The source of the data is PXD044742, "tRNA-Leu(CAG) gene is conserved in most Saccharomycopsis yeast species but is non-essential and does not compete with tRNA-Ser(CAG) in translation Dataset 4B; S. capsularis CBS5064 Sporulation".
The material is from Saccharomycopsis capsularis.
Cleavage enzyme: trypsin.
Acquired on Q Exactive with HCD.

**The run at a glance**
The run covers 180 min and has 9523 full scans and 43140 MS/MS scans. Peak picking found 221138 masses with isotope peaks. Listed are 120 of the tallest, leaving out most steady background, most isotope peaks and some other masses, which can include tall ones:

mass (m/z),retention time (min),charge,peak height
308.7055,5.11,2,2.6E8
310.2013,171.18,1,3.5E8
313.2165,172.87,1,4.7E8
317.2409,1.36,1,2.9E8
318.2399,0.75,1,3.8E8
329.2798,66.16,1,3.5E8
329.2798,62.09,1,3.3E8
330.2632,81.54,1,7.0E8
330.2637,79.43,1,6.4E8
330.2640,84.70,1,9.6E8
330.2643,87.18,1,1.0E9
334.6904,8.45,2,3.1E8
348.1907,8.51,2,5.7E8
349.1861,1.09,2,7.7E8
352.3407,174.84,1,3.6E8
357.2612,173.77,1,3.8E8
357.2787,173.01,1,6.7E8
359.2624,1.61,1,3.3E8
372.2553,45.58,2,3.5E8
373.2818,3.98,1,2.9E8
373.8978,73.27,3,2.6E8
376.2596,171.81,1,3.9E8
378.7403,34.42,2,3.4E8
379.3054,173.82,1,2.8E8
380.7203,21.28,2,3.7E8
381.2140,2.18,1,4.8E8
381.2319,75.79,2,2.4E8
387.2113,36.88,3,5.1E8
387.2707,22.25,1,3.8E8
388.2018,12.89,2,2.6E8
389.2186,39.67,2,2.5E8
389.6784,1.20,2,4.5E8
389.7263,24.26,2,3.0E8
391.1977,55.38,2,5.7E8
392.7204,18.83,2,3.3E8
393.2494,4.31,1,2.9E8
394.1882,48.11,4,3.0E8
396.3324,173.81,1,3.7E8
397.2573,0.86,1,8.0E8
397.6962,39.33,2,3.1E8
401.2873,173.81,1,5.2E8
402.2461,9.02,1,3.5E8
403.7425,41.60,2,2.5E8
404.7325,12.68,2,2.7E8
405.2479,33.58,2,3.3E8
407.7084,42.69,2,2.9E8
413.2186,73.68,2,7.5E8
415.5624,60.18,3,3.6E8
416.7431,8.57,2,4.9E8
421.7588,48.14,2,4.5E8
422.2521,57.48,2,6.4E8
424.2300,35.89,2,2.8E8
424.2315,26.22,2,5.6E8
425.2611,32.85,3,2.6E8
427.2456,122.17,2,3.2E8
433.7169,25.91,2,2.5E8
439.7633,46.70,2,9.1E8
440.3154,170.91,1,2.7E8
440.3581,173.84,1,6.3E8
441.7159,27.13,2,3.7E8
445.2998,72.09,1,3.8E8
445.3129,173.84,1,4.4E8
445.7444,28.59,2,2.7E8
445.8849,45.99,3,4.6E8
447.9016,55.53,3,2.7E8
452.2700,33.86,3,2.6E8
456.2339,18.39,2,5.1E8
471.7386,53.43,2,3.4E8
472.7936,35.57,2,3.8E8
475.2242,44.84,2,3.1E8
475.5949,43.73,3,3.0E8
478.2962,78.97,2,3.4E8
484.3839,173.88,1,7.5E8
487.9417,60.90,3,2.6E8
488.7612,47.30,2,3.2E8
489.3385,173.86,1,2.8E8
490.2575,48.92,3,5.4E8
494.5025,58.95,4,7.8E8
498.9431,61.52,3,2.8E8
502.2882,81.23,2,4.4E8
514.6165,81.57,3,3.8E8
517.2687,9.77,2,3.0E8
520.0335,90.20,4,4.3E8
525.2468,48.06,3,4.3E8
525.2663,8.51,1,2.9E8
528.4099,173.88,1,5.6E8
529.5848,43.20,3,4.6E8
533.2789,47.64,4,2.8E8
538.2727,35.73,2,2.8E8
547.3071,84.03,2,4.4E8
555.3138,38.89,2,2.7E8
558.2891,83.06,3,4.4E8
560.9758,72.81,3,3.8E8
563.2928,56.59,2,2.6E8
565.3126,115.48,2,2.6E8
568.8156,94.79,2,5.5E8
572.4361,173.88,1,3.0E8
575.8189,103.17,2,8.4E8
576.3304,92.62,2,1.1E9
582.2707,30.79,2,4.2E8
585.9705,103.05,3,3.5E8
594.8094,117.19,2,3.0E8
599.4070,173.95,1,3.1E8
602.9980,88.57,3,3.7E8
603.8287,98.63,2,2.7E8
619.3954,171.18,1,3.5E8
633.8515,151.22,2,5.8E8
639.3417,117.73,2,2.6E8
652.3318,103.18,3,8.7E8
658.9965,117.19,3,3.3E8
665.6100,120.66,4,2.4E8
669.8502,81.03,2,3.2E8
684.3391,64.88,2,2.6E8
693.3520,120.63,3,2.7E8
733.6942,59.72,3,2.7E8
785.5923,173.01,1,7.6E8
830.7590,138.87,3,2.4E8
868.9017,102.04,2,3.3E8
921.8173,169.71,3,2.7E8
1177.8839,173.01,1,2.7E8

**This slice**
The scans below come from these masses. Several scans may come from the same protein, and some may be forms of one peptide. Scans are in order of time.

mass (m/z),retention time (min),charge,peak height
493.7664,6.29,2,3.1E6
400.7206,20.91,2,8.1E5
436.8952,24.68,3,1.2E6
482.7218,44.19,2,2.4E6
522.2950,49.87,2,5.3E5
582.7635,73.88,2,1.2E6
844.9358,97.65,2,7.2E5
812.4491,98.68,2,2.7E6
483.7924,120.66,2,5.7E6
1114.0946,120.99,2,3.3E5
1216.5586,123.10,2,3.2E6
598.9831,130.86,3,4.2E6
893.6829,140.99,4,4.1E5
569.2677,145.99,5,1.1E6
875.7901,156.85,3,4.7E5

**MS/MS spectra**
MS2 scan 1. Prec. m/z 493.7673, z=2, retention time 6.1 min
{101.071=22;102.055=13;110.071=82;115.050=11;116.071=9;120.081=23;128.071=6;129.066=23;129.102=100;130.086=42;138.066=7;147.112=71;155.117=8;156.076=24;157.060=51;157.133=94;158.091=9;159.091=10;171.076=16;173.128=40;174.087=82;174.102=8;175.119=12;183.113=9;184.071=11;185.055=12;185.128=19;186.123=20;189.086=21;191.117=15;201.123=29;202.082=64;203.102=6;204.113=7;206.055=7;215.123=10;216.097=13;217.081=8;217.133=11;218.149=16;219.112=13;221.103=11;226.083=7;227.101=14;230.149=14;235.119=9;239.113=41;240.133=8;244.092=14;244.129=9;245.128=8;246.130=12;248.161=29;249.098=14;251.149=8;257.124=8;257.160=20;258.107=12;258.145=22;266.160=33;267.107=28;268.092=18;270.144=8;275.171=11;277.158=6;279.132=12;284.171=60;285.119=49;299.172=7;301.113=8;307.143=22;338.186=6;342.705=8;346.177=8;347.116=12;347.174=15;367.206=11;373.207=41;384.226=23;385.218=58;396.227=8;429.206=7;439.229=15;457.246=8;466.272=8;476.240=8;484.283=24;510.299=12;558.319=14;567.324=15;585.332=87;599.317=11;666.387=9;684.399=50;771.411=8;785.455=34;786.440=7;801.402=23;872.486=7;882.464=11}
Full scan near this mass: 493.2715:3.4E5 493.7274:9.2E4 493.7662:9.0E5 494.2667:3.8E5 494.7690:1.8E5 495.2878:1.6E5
Hits:
#1 NSTVTVTHK (prob. 99%)
From: homoisocitrate dehydrogenase (DASC09_055680, A0AAV5QU33, Saccharomycopsis crataegensis)
What each peak is: Imm-H (110.071), y1-H2O (129.102), y1-NH3 (130.086), y1 (147.112), a2 (174.087), b2-H2O (184.071), b2-NH3 (185.055), b2 (202.082), y2-H2O (266.160), y2 (284.171), b3-H2O (285.119), y6++ (342.705), y3-H2O (367.206), y7-H2O++ (384.226), y3 (385.218), TVTH internal (439.229), y4-H2O (466.272), y4 (484.283), y5-H2O (567.324), y5 (585.332), y6-H2O (666.387), y6 (684.399), y7 (785.455), y8 (872.486)

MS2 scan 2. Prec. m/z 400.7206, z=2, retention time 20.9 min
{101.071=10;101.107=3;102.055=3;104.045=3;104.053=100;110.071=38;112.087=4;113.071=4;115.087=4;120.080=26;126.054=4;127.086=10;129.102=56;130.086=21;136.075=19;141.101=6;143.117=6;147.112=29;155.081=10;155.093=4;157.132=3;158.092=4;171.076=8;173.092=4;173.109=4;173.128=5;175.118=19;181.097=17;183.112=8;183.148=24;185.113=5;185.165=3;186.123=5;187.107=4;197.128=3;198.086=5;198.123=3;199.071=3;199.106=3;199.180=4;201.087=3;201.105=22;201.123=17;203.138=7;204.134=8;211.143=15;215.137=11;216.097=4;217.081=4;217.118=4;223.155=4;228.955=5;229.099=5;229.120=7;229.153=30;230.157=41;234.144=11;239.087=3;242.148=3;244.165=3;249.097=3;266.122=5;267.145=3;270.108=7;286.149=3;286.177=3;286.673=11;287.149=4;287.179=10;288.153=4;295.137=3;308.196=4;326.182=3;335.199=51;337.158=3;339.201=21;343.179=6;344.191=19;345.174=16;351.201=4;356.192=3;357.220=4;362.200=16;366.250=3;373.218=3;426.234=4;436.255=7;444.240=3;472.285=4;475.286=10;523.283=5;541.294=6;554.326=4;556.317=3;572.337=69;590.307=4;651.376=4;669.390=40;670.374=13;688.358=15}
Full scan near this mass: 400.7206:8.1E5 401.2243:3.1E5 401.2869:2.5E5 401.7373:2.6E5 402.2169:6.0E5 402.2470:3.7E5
Hits:
#1 MPPIQSK (prob. 95%)
From: Translation initiation factor eIF5 (DASC09_029790, A0AAV5QMI5, Saccharomycopsis crataegensis)
What each peak is: Imm-Q (101.071), Imm-K (101.107), Imm-M (104.053), y1-H2O (129.102), y1-NH3 (130.086), y1 (147.112), a2 (201.105), y2-NH3 (217.118), b2 (229.099), y2 (234.144), y5++ (286.673), PPI internal (308.196), y6++ (335.199), PIQ internal (339.201), y3-H2O (344.191), y3-NH3 (345.174), y3 (362.200), PIQS internal (426.234), PPIQ internal (436.255), y4 (475.286), PPIQS internal (523.283), y5-H2O (554.326), y5 (572.337), y6-H2O (651.376), y6 (669.390)

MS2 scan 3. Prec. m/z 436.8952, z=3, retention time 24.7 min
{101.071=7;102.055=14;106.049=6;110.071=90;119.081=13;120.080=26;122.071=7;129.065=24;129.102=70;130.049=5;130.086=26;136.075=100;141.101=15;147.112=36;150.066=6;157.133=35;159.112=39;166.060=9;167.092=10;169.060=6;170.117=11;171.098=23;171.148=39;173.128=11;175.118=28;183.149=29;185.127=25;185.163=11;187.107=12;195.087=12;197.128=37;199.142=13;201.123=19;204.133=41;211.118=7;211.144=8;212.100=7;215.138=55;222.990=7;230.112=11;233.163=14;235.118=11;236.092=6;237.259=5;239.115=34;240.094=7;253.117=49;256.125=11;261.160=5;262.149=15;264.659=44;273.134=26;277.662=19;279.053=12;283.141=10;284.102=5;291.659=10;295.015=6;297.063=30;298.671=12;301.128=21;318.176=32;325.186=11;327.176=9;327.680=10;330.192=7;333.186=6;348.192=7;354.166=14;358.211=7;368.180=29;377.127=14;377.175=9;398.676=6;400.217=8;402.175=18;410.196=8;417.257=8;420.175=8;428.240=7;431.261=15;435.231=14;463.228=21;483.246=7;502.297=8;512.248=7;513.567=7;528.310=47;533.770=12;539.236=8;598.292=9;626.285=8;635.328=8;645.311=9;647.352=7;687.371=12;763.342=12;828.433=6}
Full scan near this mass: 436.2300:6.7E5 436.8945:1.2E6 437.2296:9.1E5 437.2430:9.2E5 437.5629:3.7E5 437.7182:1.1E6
Hits:
#1 ELTHYHPLNGK (prob. 99%)
From: Translation initiation factor eIF4E (DASC09_033030, A0AAV5QMH3, Saccharomycopsis crataegensis)
What each peak is: a1 (102.055), Imm-H (110.071), y1-H2O (129.102), y1-NH3 (130.086), Imm-Y (136.075), y1 (147.112), y2-NH3 (187.107), y2 (204.133), a2 (215.138), y5++ (264.659), y3 (318.176), PLN internal (325.186), y6++ (333.186), THY internal (402.175), y4 (431.261), b4-H2O (463.228), y8++ (483.246), y5 (528.310), y9++ (533.770), b5-H2O (626.285), b6-H2O (763.342), y7 (828.433)

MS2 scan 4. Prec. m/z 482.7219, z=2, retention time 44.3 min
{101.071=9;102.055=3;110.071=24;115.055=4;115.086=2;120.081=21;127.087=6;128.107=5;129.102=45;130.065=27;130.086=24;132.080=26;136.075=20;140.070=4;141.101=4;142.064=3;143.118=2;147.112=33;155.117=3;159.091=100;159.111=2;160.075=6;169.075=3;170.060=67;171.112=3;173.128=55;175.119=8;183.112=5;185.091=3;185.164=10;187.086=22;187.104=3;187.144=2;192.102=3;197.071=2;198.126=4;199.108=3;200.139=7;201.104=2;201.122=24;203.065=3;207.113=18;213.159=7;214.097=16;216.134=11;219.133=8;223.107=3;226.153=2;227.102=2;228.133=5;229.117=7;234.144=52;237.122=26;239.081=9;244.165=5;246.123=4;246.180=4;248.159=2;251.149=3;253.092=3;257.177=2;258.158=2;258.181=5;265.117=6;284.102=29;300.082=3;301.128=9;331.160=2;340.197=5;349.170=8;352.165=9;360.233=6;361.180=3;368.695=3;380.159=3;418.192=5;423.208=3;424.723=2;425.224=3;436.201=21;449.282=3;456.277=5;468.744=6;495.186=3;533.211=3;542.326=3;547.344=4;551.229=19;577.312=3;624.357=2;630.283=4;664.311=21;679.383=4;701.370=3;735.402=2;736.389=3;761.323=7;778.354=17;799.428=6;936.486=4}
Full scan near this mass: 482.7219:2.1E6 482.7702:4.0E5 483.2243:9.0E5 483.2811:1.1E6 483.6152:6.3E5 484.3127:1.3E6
Hits:
#1 WNLDSDSK (prob. 99%)
From: Triacylglycerol lipase (DASC09_021970, A0AAV5QJ99, Saccharomycopsis crataegensis)
What each peak is: y1-H2O (129.102), y1-NH3 (130.086), y1 (147.112), Imm-W (159.091), y2-H2O (216.134), y2 (234.144), b2-NH3 (284.102), b2 (301.128), y3-H2O (331.160), y3 (349.170), y4-H2O (418.192), y4 (436.201), y5 (551.229), y6 (664.311), y7-NH3 (761.323), y7 (778.354)

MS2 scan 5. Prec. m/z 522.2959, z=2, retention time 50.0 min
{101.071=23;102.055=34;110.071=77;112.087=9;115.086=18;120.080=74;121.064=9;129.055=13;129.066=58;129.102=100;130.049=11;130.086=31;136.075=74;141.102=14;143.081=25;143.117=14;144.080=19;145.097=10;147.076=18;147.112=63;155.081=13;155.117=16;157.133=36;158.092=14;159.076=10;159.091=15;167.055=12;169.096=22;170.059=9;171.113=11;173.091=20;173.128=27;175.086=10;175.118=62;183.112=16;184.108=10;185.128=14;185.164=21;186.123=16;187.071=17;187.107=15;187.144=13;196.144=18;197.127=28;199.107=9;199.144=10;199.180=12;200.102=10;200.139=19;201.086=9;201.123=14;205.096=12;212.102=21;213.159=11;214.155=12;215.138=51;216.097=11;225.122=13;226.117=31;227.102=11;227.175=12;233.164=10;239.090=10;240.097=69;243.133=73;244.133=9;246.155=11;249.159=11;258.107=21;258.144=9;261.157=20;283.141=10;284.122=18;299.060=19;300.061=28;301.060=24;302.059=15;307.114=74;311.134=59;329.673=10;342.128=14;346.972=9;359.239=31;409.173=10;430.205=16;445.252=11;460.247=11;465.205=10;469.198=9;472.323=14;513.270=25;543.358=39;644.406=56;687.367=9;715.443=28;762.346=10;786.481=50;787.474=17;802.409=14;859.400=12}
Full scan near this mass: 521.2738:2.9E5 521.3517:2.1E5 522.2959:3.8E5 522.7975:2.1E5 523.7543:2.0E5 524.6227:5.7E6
Hits:
#1 EQAATAILAR (prob. 99%)
From: Homoaconitase, mitochondrial (DASC09_055310, A0AAV5QUF8, Saccharomycopsis crataegensis)
What each peak is: Imm-Q (101.071), a1 (102.055), Imm-R-NH3 (112.087), y1-NH3 (158.092), y1 (175.118), b2-H2O (240.097), y2 (246.155), b2 (258.107), b3-H2O (311.134), y3 (359.239), y4 (472.323), y5 (543.358), y6 (644.406), y7 (715.443), y8 (786.481)

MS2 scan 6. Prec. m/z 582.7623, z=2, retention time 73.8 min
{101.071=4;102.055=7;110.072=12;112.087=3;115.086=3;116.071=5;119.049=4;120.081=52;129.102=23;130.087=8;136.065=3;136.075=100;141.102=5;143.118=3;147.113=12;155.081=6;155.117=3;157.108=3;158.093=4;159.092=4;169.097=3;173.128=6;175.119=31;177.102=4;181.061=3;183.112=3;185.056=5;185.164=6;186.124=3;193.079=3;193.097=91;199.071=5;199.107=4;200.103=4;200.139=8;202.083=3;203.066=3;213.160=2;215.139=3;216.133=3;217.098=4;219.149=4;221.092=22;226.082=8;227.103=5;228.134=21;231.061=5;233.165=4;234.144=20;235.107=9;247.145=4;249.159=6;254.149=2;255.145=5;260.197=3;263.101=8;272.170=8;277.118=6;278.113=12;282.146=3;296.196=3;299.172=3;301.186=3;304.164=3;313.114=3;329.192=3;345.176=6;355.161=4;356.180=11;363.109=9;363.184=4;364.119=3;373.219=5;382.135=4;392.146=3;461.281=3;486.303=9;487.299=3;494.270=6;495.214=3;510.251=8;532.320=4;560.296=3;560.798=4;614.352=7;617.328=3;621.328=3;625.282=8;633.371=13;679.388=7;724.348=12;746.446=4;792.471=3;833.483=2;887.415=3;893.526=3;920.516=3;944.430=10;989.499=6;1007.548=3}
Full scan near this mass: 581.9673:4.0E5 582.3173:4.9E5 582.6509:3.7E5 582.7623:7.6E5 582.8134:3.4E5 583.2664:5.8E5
Hits:
#1 GYGYVDFESK (prob. 99%)
From: Nsr1 protein (DASC09_047680, A0AAV5QRA1, Saccharomycopsis crataegensis)
What each peak is: Imm-E (102.055), Imm-F (120.081), y1-H2O (129.102), y1-NH3 (130.087), Imm-Y (136.075), y1 (147.113), a2 (193.097), y2-H2O (216.133), b2 (221.092), y2 (234.144), DF-CO internal (235.107), DF internal (263.101), FE internal (277.118), b3 (278.113), y3-H2O (345.176), y3 (363.184), DFE internal (392.146), y4 (510.251), y5 (625.282), y6 (724.348), y7 (887.415), y8 (944.430)

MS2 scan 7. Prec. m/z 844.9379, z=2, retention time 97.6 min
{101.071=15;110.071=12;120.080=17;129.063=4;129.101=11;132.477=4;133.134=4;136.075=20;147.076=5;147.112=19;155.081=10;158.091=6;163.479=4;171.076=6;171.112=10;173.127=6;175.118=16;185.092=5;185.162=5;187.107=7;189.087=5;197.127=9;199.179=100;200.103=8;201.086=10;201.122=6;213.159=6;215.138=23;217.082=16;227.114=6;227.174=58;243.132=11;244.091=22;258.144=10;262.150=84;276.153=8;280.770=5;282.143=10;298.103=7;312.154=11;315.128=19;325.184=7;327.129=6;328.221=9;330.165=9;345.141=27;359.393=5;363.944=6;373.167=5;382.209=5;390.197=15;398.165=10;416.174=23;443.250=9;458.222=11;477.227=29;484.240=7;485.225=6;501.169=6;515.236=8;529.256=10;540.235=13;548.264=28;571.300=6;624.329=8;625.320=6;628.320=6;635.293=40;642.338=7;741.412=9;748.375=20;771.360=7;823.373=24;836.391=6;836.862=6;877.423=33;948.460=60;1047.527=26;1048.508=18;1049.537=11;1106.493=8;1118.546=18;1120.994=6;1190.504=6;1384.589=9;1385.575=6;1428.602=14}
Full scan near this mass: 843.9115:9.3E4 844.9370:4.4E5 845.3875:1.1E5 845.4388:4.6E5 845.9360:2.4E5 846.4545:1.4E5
Hits:
#1 LLTDQAVAELSASNEK (prob. 99%)
From: Cbf1 protein (DASC09_037430, A0AAV5QQI4, Saccharomycopsis crataegensis)
What each peak is: Imm-Q (101.071), y1-H2O (129.101), y1 (147.112), AV internal (171.112), LS-CO internal (173.127), TD-CO internal (189.087), LT-H2O internal (197.127), a2 (199.179), QA internal (200.103), AE internal (201.086), LS internal (201.122), LT internal (215.138), TD internal (217.082), b2 (227.174), EL internal (243.132), DQ internal (244.091), y2-H2O (258.144), y2 (276.153), LTD-H2O internal (312.154), DQA internal (315.128), TDQ-H2O internal (327.129), b3 (328.221), LTD internal (330.165), TDQ internal (345.141), y3-NH3 (373.167), y3 (390.197), TDQA internal (416.174), b4 (443.250), LTDQ internal (458.222), y4 (477.227), y5 (548.264), b5 (571.300), b6-H2O (624.329), b6-NH3 (625.320), y6 (635.293), b6 (642.338), b7 (741.412), y7 (748.375), y8 (877.423), y9 (948.460), y10 (1047.527)

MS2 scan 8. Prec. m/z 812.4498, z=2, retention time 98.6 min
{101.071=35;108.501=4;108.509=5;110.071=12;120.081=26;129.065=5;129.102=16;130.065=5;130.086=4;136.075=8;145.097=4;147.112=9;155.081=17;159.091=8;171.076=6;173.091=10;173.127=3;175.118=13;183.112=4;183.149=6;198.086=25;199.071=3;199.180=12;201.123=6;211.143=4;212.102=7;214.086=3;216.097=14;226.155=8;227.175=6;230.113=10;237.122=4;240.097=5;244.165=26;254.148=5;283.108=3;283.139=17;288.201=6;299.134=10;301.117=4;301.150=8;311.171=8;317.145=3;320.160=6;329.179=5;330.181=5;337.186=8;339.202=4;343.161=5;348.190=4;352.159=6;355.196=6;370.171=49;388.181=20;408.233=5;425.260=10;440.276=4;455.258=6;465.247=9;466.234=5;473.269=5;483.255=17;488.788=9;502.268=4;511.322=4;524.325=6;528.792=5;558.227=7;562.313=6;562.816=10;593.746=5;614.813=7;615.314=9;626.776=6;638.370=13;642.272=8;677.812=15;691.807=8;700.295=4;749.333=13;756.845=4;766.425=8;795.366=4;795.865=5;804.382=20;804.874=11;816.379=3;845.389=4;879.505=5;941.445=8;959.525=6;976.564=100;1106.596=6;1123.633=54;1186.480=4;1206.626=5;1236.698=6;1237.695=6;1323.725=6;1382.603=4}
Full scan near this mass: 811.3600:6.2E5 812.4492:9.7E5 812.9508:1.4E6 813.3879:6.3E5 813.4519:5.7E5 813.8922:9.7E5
Hits:
#1 ATQSIFPLQNVHIR (prob. 99%)
From: Small ribosomal subunit protein eS1 (RPS1, A0AAV5QIK4, Saccharomycopsis crataegensis)
What each peak is: Imm-Q (101.071), Imm-H (110.071), Imm-F (120.081), a2 (145.097), b2-H2O (155.081), b2 (173.091), SI-CO internal (173.127), y1 (175.118), SI-H2O internal (183.112), PL-CO internal (183.149), QS-H2O internal (198.086), SI internal (201.123), PL internal (211.143), TQ-H2O internal (212.102), QS internal (216.097), TQ internal (230.113), b3-H2O (283.139), y2 (288.201), TQS-H2O internal (299.134), b3 (301.150), QSI-H2O internal (311.171), TQS internal (317.145), QSI internal (329.179), SIF-H2O internal (330.181), PLQ internal (339.202), SIF internal (348.190), b4-H2O (370.171), b4 (388.181), y3-NH3 (408.233), y3 (425.260), LQNV internal (455.258), b5-H2O (483.255), y8++ (488.788), y4 (524.325), y9++ (562.313), y5 (638.370), y6 (766.425), y7 (879.505), y8 (976.564), y9-NH3 (1106.596), y9 (1123.633)

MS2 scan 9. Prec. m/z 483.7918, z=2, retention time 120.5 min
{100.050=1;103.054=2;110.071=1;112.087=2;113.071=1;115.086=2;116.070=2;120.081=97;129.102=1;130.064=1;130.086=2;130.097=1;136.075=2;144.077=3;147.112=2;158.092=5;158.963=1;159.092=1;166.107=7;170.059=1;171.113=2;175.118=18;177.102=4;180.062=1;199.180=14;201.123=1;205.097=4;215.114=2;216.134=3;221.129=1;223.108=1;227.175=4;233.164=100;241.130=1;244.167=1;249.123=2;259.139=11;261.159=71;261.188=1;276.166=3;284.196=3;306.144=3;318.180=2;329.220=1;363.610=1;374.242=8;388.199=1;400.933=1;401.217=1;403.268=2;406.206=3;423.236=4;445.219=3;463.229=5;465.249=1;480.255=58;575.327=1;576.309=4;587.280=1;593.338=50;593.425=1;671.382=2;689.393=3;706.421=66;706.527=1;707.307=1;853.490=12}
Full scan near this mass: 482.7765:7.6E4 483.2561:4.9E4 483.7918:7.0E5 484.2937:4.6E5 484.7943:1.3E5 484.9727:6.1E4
Hits:
#1 LFLIGFTR (prob. 99%)
From: Small ribosomal subunit protein eS1 (RPS1, A0AAV5QIK4, Saccharomycopsis crataegensis)
What each peak is: Imm-R-NH3 (112.087), Imm-F (120.081), y1-NH3 (158.092), IG internal (171.113), y1 (175.118), GF-CO internal (177.102), LI-CO internal (199.180), GF internal (205.097), FT-CO internal (221.129), LI internal (227.175), a2 (233.164), FT internal (249.123), y2-NH3 (259.139), b2 (261.159), y2 (276.166), LIG internal (284.196), GFT internal (306.144), IGF internal (318.180), b3 (374.242), y3-NH3 (406.206), y3 (423.236), y4-NH3 (463.229), y4 (480.255), y5-H2O (575.327), y5-NH3 (576.309), y5 (593.338), y6-NH3 (689.393), y6 (706.421), y7 (853.490)

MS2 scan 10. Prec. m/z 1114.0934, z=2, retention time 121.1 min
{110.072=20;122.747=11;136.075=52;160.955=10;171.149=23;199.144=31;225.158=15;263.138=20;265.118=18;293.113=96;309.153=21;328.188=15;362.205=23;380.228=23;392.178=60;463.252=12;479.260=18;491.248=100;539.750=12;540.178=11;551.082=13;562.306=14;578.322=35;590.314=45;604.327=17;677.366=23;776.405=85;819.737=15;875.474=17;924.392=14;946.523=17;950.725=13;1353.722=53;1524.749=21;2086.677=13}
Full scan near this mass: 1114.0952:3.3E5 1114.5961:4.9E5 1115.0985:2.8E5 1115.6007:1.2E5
Hits:
#1 VVYEVIGNPPNVAVPTHFFK (prob. 90%)
From: Endonuclease (DASC09_031080, A0AAV5QLX7, Saccharomycopsis crataegensis)
What each peak is: Imm-H (110.072), Imm-Y (136.075), a2 (171.149), b2 (199.144), VY internal (263.138), YE-CO internal (265.118), YE internal (293.113), NPP internal (309.153), b3 (362.205), VYE internal (392.178), a4 (463.252), PPNVA internal (479.260), b4 (491.248), b5 (590.314), y12++ (677.366), y6 (776.405), y7 (875.474), y8 (946.523), y12 (1353.722)

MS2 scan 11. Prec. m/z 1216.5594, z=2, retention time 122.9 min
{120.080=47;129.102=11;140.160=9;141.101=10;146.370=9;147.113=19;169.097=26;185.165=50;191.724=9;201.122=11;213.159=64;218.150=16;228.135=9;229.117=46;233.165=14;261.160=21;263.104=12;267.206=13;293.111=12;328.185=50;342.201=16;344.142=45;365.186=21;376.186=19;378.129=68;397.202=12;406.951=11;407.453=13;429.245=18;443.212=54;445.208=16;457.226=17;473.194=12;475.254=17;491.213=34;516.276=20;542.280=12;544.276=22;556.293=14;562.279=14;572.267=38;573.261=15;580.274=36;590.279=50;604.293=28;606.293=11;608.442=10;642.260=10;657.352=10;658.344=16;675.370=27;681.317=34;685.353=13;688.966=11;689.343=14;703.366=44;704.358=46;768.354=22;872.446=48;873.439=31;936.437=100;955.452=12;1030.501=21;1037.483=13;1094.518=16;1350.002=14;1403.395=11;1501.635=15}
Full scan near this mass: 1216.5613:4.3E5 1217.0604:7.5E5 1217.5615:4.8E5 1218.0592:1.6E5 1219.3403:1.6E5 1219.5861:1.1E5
Hits: no confident match

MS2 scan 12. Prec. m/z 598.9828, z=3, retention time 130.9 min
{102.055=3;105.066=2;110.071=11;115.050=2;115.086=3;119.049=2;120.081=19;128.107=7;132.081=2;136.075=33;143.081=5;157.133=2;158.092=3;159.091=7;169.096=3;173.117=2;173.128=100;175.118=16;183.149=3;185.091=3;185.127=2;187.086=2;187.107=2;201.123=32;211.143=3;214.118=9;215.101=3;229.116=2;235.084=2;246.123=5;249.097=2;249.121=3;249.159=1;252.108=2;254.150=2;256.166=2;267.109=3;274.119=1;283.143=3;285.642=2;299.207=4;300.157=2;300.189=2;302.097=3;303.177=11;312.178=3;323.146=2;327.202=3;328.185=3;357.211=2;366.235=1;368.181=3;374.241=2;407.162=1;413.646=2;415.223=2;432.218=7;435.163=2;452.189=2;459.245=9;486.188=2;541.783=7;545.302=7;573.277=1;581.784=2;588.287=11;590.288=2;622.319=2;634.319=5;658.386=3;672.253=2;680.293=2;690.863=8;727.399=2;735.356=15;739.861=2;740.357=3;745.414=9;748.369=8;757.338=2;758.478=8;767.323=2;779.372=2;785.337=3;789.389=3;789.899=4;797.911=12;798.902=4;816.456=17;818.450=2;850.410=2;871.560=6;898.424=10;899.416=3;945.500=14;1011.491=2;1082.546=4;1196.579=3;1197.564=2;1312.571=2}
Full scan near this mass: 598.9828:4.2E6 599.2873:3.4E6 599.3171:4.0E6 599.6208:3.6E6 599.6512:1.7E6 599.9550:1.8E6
Hits: no reliable match

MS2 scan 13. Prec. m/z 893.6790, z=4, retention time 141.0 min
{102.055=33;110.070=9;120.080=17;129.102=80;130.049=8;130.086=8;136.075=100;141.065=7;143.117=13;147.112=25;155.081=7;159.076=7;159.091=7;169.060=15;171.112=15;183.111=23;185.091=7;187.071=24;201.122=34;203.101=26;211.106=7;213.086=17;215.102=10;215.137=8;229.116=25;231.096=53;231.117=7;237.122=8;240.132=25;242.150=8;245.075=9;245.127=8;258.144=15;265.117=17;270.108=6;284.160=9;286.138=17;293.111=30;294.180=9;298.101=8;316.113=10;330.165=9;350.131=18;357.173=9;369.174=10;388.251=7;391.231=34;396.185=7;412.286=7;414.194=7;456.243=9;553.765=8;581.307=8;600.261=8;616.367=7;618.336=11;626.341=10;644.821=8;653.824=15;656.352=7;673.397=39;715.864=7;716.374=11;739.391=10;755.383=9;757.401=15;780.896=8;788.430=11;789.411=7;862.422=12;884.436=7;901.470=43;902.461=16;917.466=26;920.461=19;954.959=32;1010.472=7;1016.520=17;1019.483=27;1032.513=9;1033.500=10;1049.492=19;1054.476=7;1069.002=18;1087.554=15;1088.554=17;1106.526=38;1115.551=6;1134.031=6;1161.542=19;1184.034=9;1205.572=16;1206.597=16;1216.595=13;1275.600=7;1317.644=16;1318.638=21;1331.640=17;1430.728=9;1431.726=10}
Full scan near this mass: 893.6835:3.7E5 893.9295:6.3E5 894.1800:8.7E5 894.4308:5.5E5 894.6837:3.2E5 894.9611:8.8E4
Hits:
#1 KLGLDETYEGVTEVEGEYELTEAVEDGPKPFK (prob. 99%)
From: Ribosomal 60S subunit protein L5 (DASC09_039650, A0AAV5QNY9, Saccharomycopsis crataegensis)
What each peak is: Imm-E (102.055), Imm-F (120.080), y1-H2O (129.102), y1-NH3 (130.086), Imm-Y (136.075), y1 (147.112), GVT-H2O internal (240.132), GVT internal (258.144), DGP internal (270.108), GLD internal (286.138), y2 (294.180), EGE-H2O internal (298.101), EGE internal (316.113), VTE internal (330.165), YEG internal (350.131), y3 (391.231), b4 (412.286), b10++ (553.765), y5 (616.367), b12-H2O++ (644.821), b12++ (653.824), b6 (656.352), y6 (673.397), y13++ (715.864), b7-H2O (739.391), b7 (757.401), y7 (788.430), b8-H2O (902.461), y8 (917.466), b8 (920.461), y17++ (954.959), y18-H2O++ (1010.472), y9 (1016.520), y18++ (1019.483), b9 (1049.492), y19++ (1069.002), y10 (1087.554), y10 iso1 (1088.554), b10 (1106.526), y21++ (1184.034), b11 (1205.572), y11 (1216.595), y12 (1317.644), y12 iso1 (1318.638), y13 (1430.728), y13 iso1 (1431.726)

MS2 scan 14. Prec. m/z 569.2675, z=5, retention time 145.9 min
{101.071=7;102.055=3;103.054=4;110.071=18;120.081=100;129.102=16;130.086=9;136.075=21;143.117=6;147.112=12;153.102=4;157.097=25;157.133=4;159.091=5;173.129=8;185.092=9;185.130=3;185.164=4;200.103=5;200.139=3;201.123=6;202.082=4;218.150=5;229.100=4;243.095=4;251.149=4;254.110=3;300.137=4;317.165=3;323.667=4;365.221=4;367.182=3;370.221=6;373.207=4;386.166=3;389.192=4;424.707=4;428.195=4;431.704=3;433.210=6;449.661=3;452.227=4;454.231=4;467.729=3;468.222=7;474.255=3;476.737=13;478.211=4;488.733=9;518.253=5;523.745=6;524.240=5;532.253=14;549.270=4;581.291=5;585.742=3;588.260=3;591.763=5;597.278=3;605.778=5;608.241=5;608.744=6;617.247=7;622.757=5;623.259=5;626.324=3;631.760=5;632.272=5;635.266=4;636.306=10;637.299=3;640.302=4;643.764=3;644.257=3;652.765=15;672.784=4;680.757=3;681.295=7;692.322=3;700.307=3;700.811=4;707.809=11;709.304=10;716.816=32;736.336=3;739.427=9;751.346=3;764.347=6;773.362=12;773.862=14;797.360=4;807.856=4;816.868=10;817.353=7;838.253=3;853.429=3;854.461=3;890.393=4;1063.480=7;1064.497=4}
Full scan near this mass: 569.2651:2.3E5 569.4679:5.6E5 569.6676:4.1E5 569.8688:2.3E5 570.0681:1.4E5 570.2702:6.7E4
Hits: unknown

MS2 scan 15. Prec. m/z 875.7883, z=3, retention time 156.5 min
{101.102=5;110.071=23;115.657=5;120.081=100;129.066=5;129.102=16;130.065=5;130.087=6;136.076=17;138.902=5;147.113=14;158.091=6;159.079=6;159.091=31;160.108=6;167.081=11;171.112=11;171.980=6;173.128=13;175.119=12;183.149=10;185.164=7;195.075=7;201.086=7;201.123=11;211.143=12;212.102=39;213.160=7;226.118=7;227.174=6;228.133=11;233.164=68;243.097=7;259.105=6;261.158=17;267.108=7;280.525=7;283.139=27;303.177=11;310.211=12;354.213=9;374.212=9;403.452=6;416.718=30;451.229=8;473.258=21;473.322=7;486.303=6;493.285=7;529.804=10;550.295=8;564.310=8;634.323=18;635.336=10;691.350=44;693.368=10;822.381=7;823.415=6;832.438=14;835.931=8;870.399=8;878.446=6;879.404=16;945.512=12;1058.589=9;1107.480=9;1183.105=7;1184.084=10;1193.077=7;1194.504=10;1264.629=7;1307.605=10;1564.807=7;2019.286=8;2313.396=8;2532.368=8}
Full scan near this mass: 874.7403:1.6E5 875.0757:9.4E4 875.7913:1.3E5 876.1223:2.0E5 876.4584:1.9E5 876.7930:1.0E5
Hits:
#1 FLPNAVALEHLILSNNGMGP(ox)FAGAR (prob. 40%)
From: GTPase-activating protein (DASC09_028610, A0AAV5QLS3, Saccharomycopsis crataegensis), if the peptide is right
What each peak is: Imm-H (110.071), Imm-F (120.081), y1-NH3 (158.091), y1 (175.119), a2 (233.164), b2 (261.158), PNA internal (283.139), y3 (303.177), y4 (374.212), ALEH internal (451.229), y6 (634.323), y7 (691.350), y8 (822.381), y16++ (835.931), y9 (879.404), y11 (1107.480), y23++ (1183.105), y12 (1194.504), y13 (1307.605)

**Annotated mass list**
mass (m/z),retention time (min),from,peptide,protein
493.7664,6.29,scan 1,NSTVTVTHK,homoisocitrate dehydrogenase (A0AAV5QU33)
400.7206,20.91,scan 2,MPPIQSK,Translation initiation factor eIF5 (A0AAV5QMI5)
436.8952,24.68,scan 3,ELTHYHPLNGK,Translation initiation factor eIF4E (A0AAV5QMH3)
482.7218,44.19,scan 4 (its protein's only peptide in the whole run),WNLDSDSK,Triacylglycerol lipase (A0AAV5QJ99) (rests on one peptide)
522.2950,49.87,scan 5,EQAATAILAR,"Homoaconitase, mitochondrial (A0AAV5QUF8)"
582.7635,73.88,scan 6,GYGYVDFESK,Nsr1 protein (A0AAV5QRA1)
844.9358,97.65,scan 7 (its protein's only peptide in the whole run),LLTDQAVAELSASNEK,Cbf1 protein (A0AAV5QQI4) (rests on one peptide)
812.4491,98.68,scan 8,ATQSIFPLQNVHIR,RPS1
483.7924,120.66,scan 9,LFLIGFTR,RPS1
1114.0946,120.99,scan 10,VVYEVIGNPPNVAVPTHFFK,Endonuclease (A0AAV5QLX7)
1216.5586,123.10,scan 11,not assigned,-
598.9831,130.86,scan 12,not assigned,-
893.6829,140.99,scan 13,KLGLDETYEGVTEVEGEYELTEAVEDGPKPFK,Ribosomal 60S subunit protein L5 (A0AAV5QNY9)
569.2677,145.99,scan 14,not assigned,-
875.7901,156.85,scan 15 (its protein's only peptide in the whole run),FLPNAVALEHLILSNNGMGP(ox)FAGAR (only a guess),"GTPase-activating protein (A0AAV5QLS3), if the peptide is right (rests on one peptide)"

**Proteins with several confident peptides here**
- Scans 8 and 9: 2 peptides of Small ribosomal subunit protein eS1 (RPS1, A0AAV5QIK4, Saccharomycopsis crataegensis). These scans cover residues 137-144 and 200-213 of its 255 residues.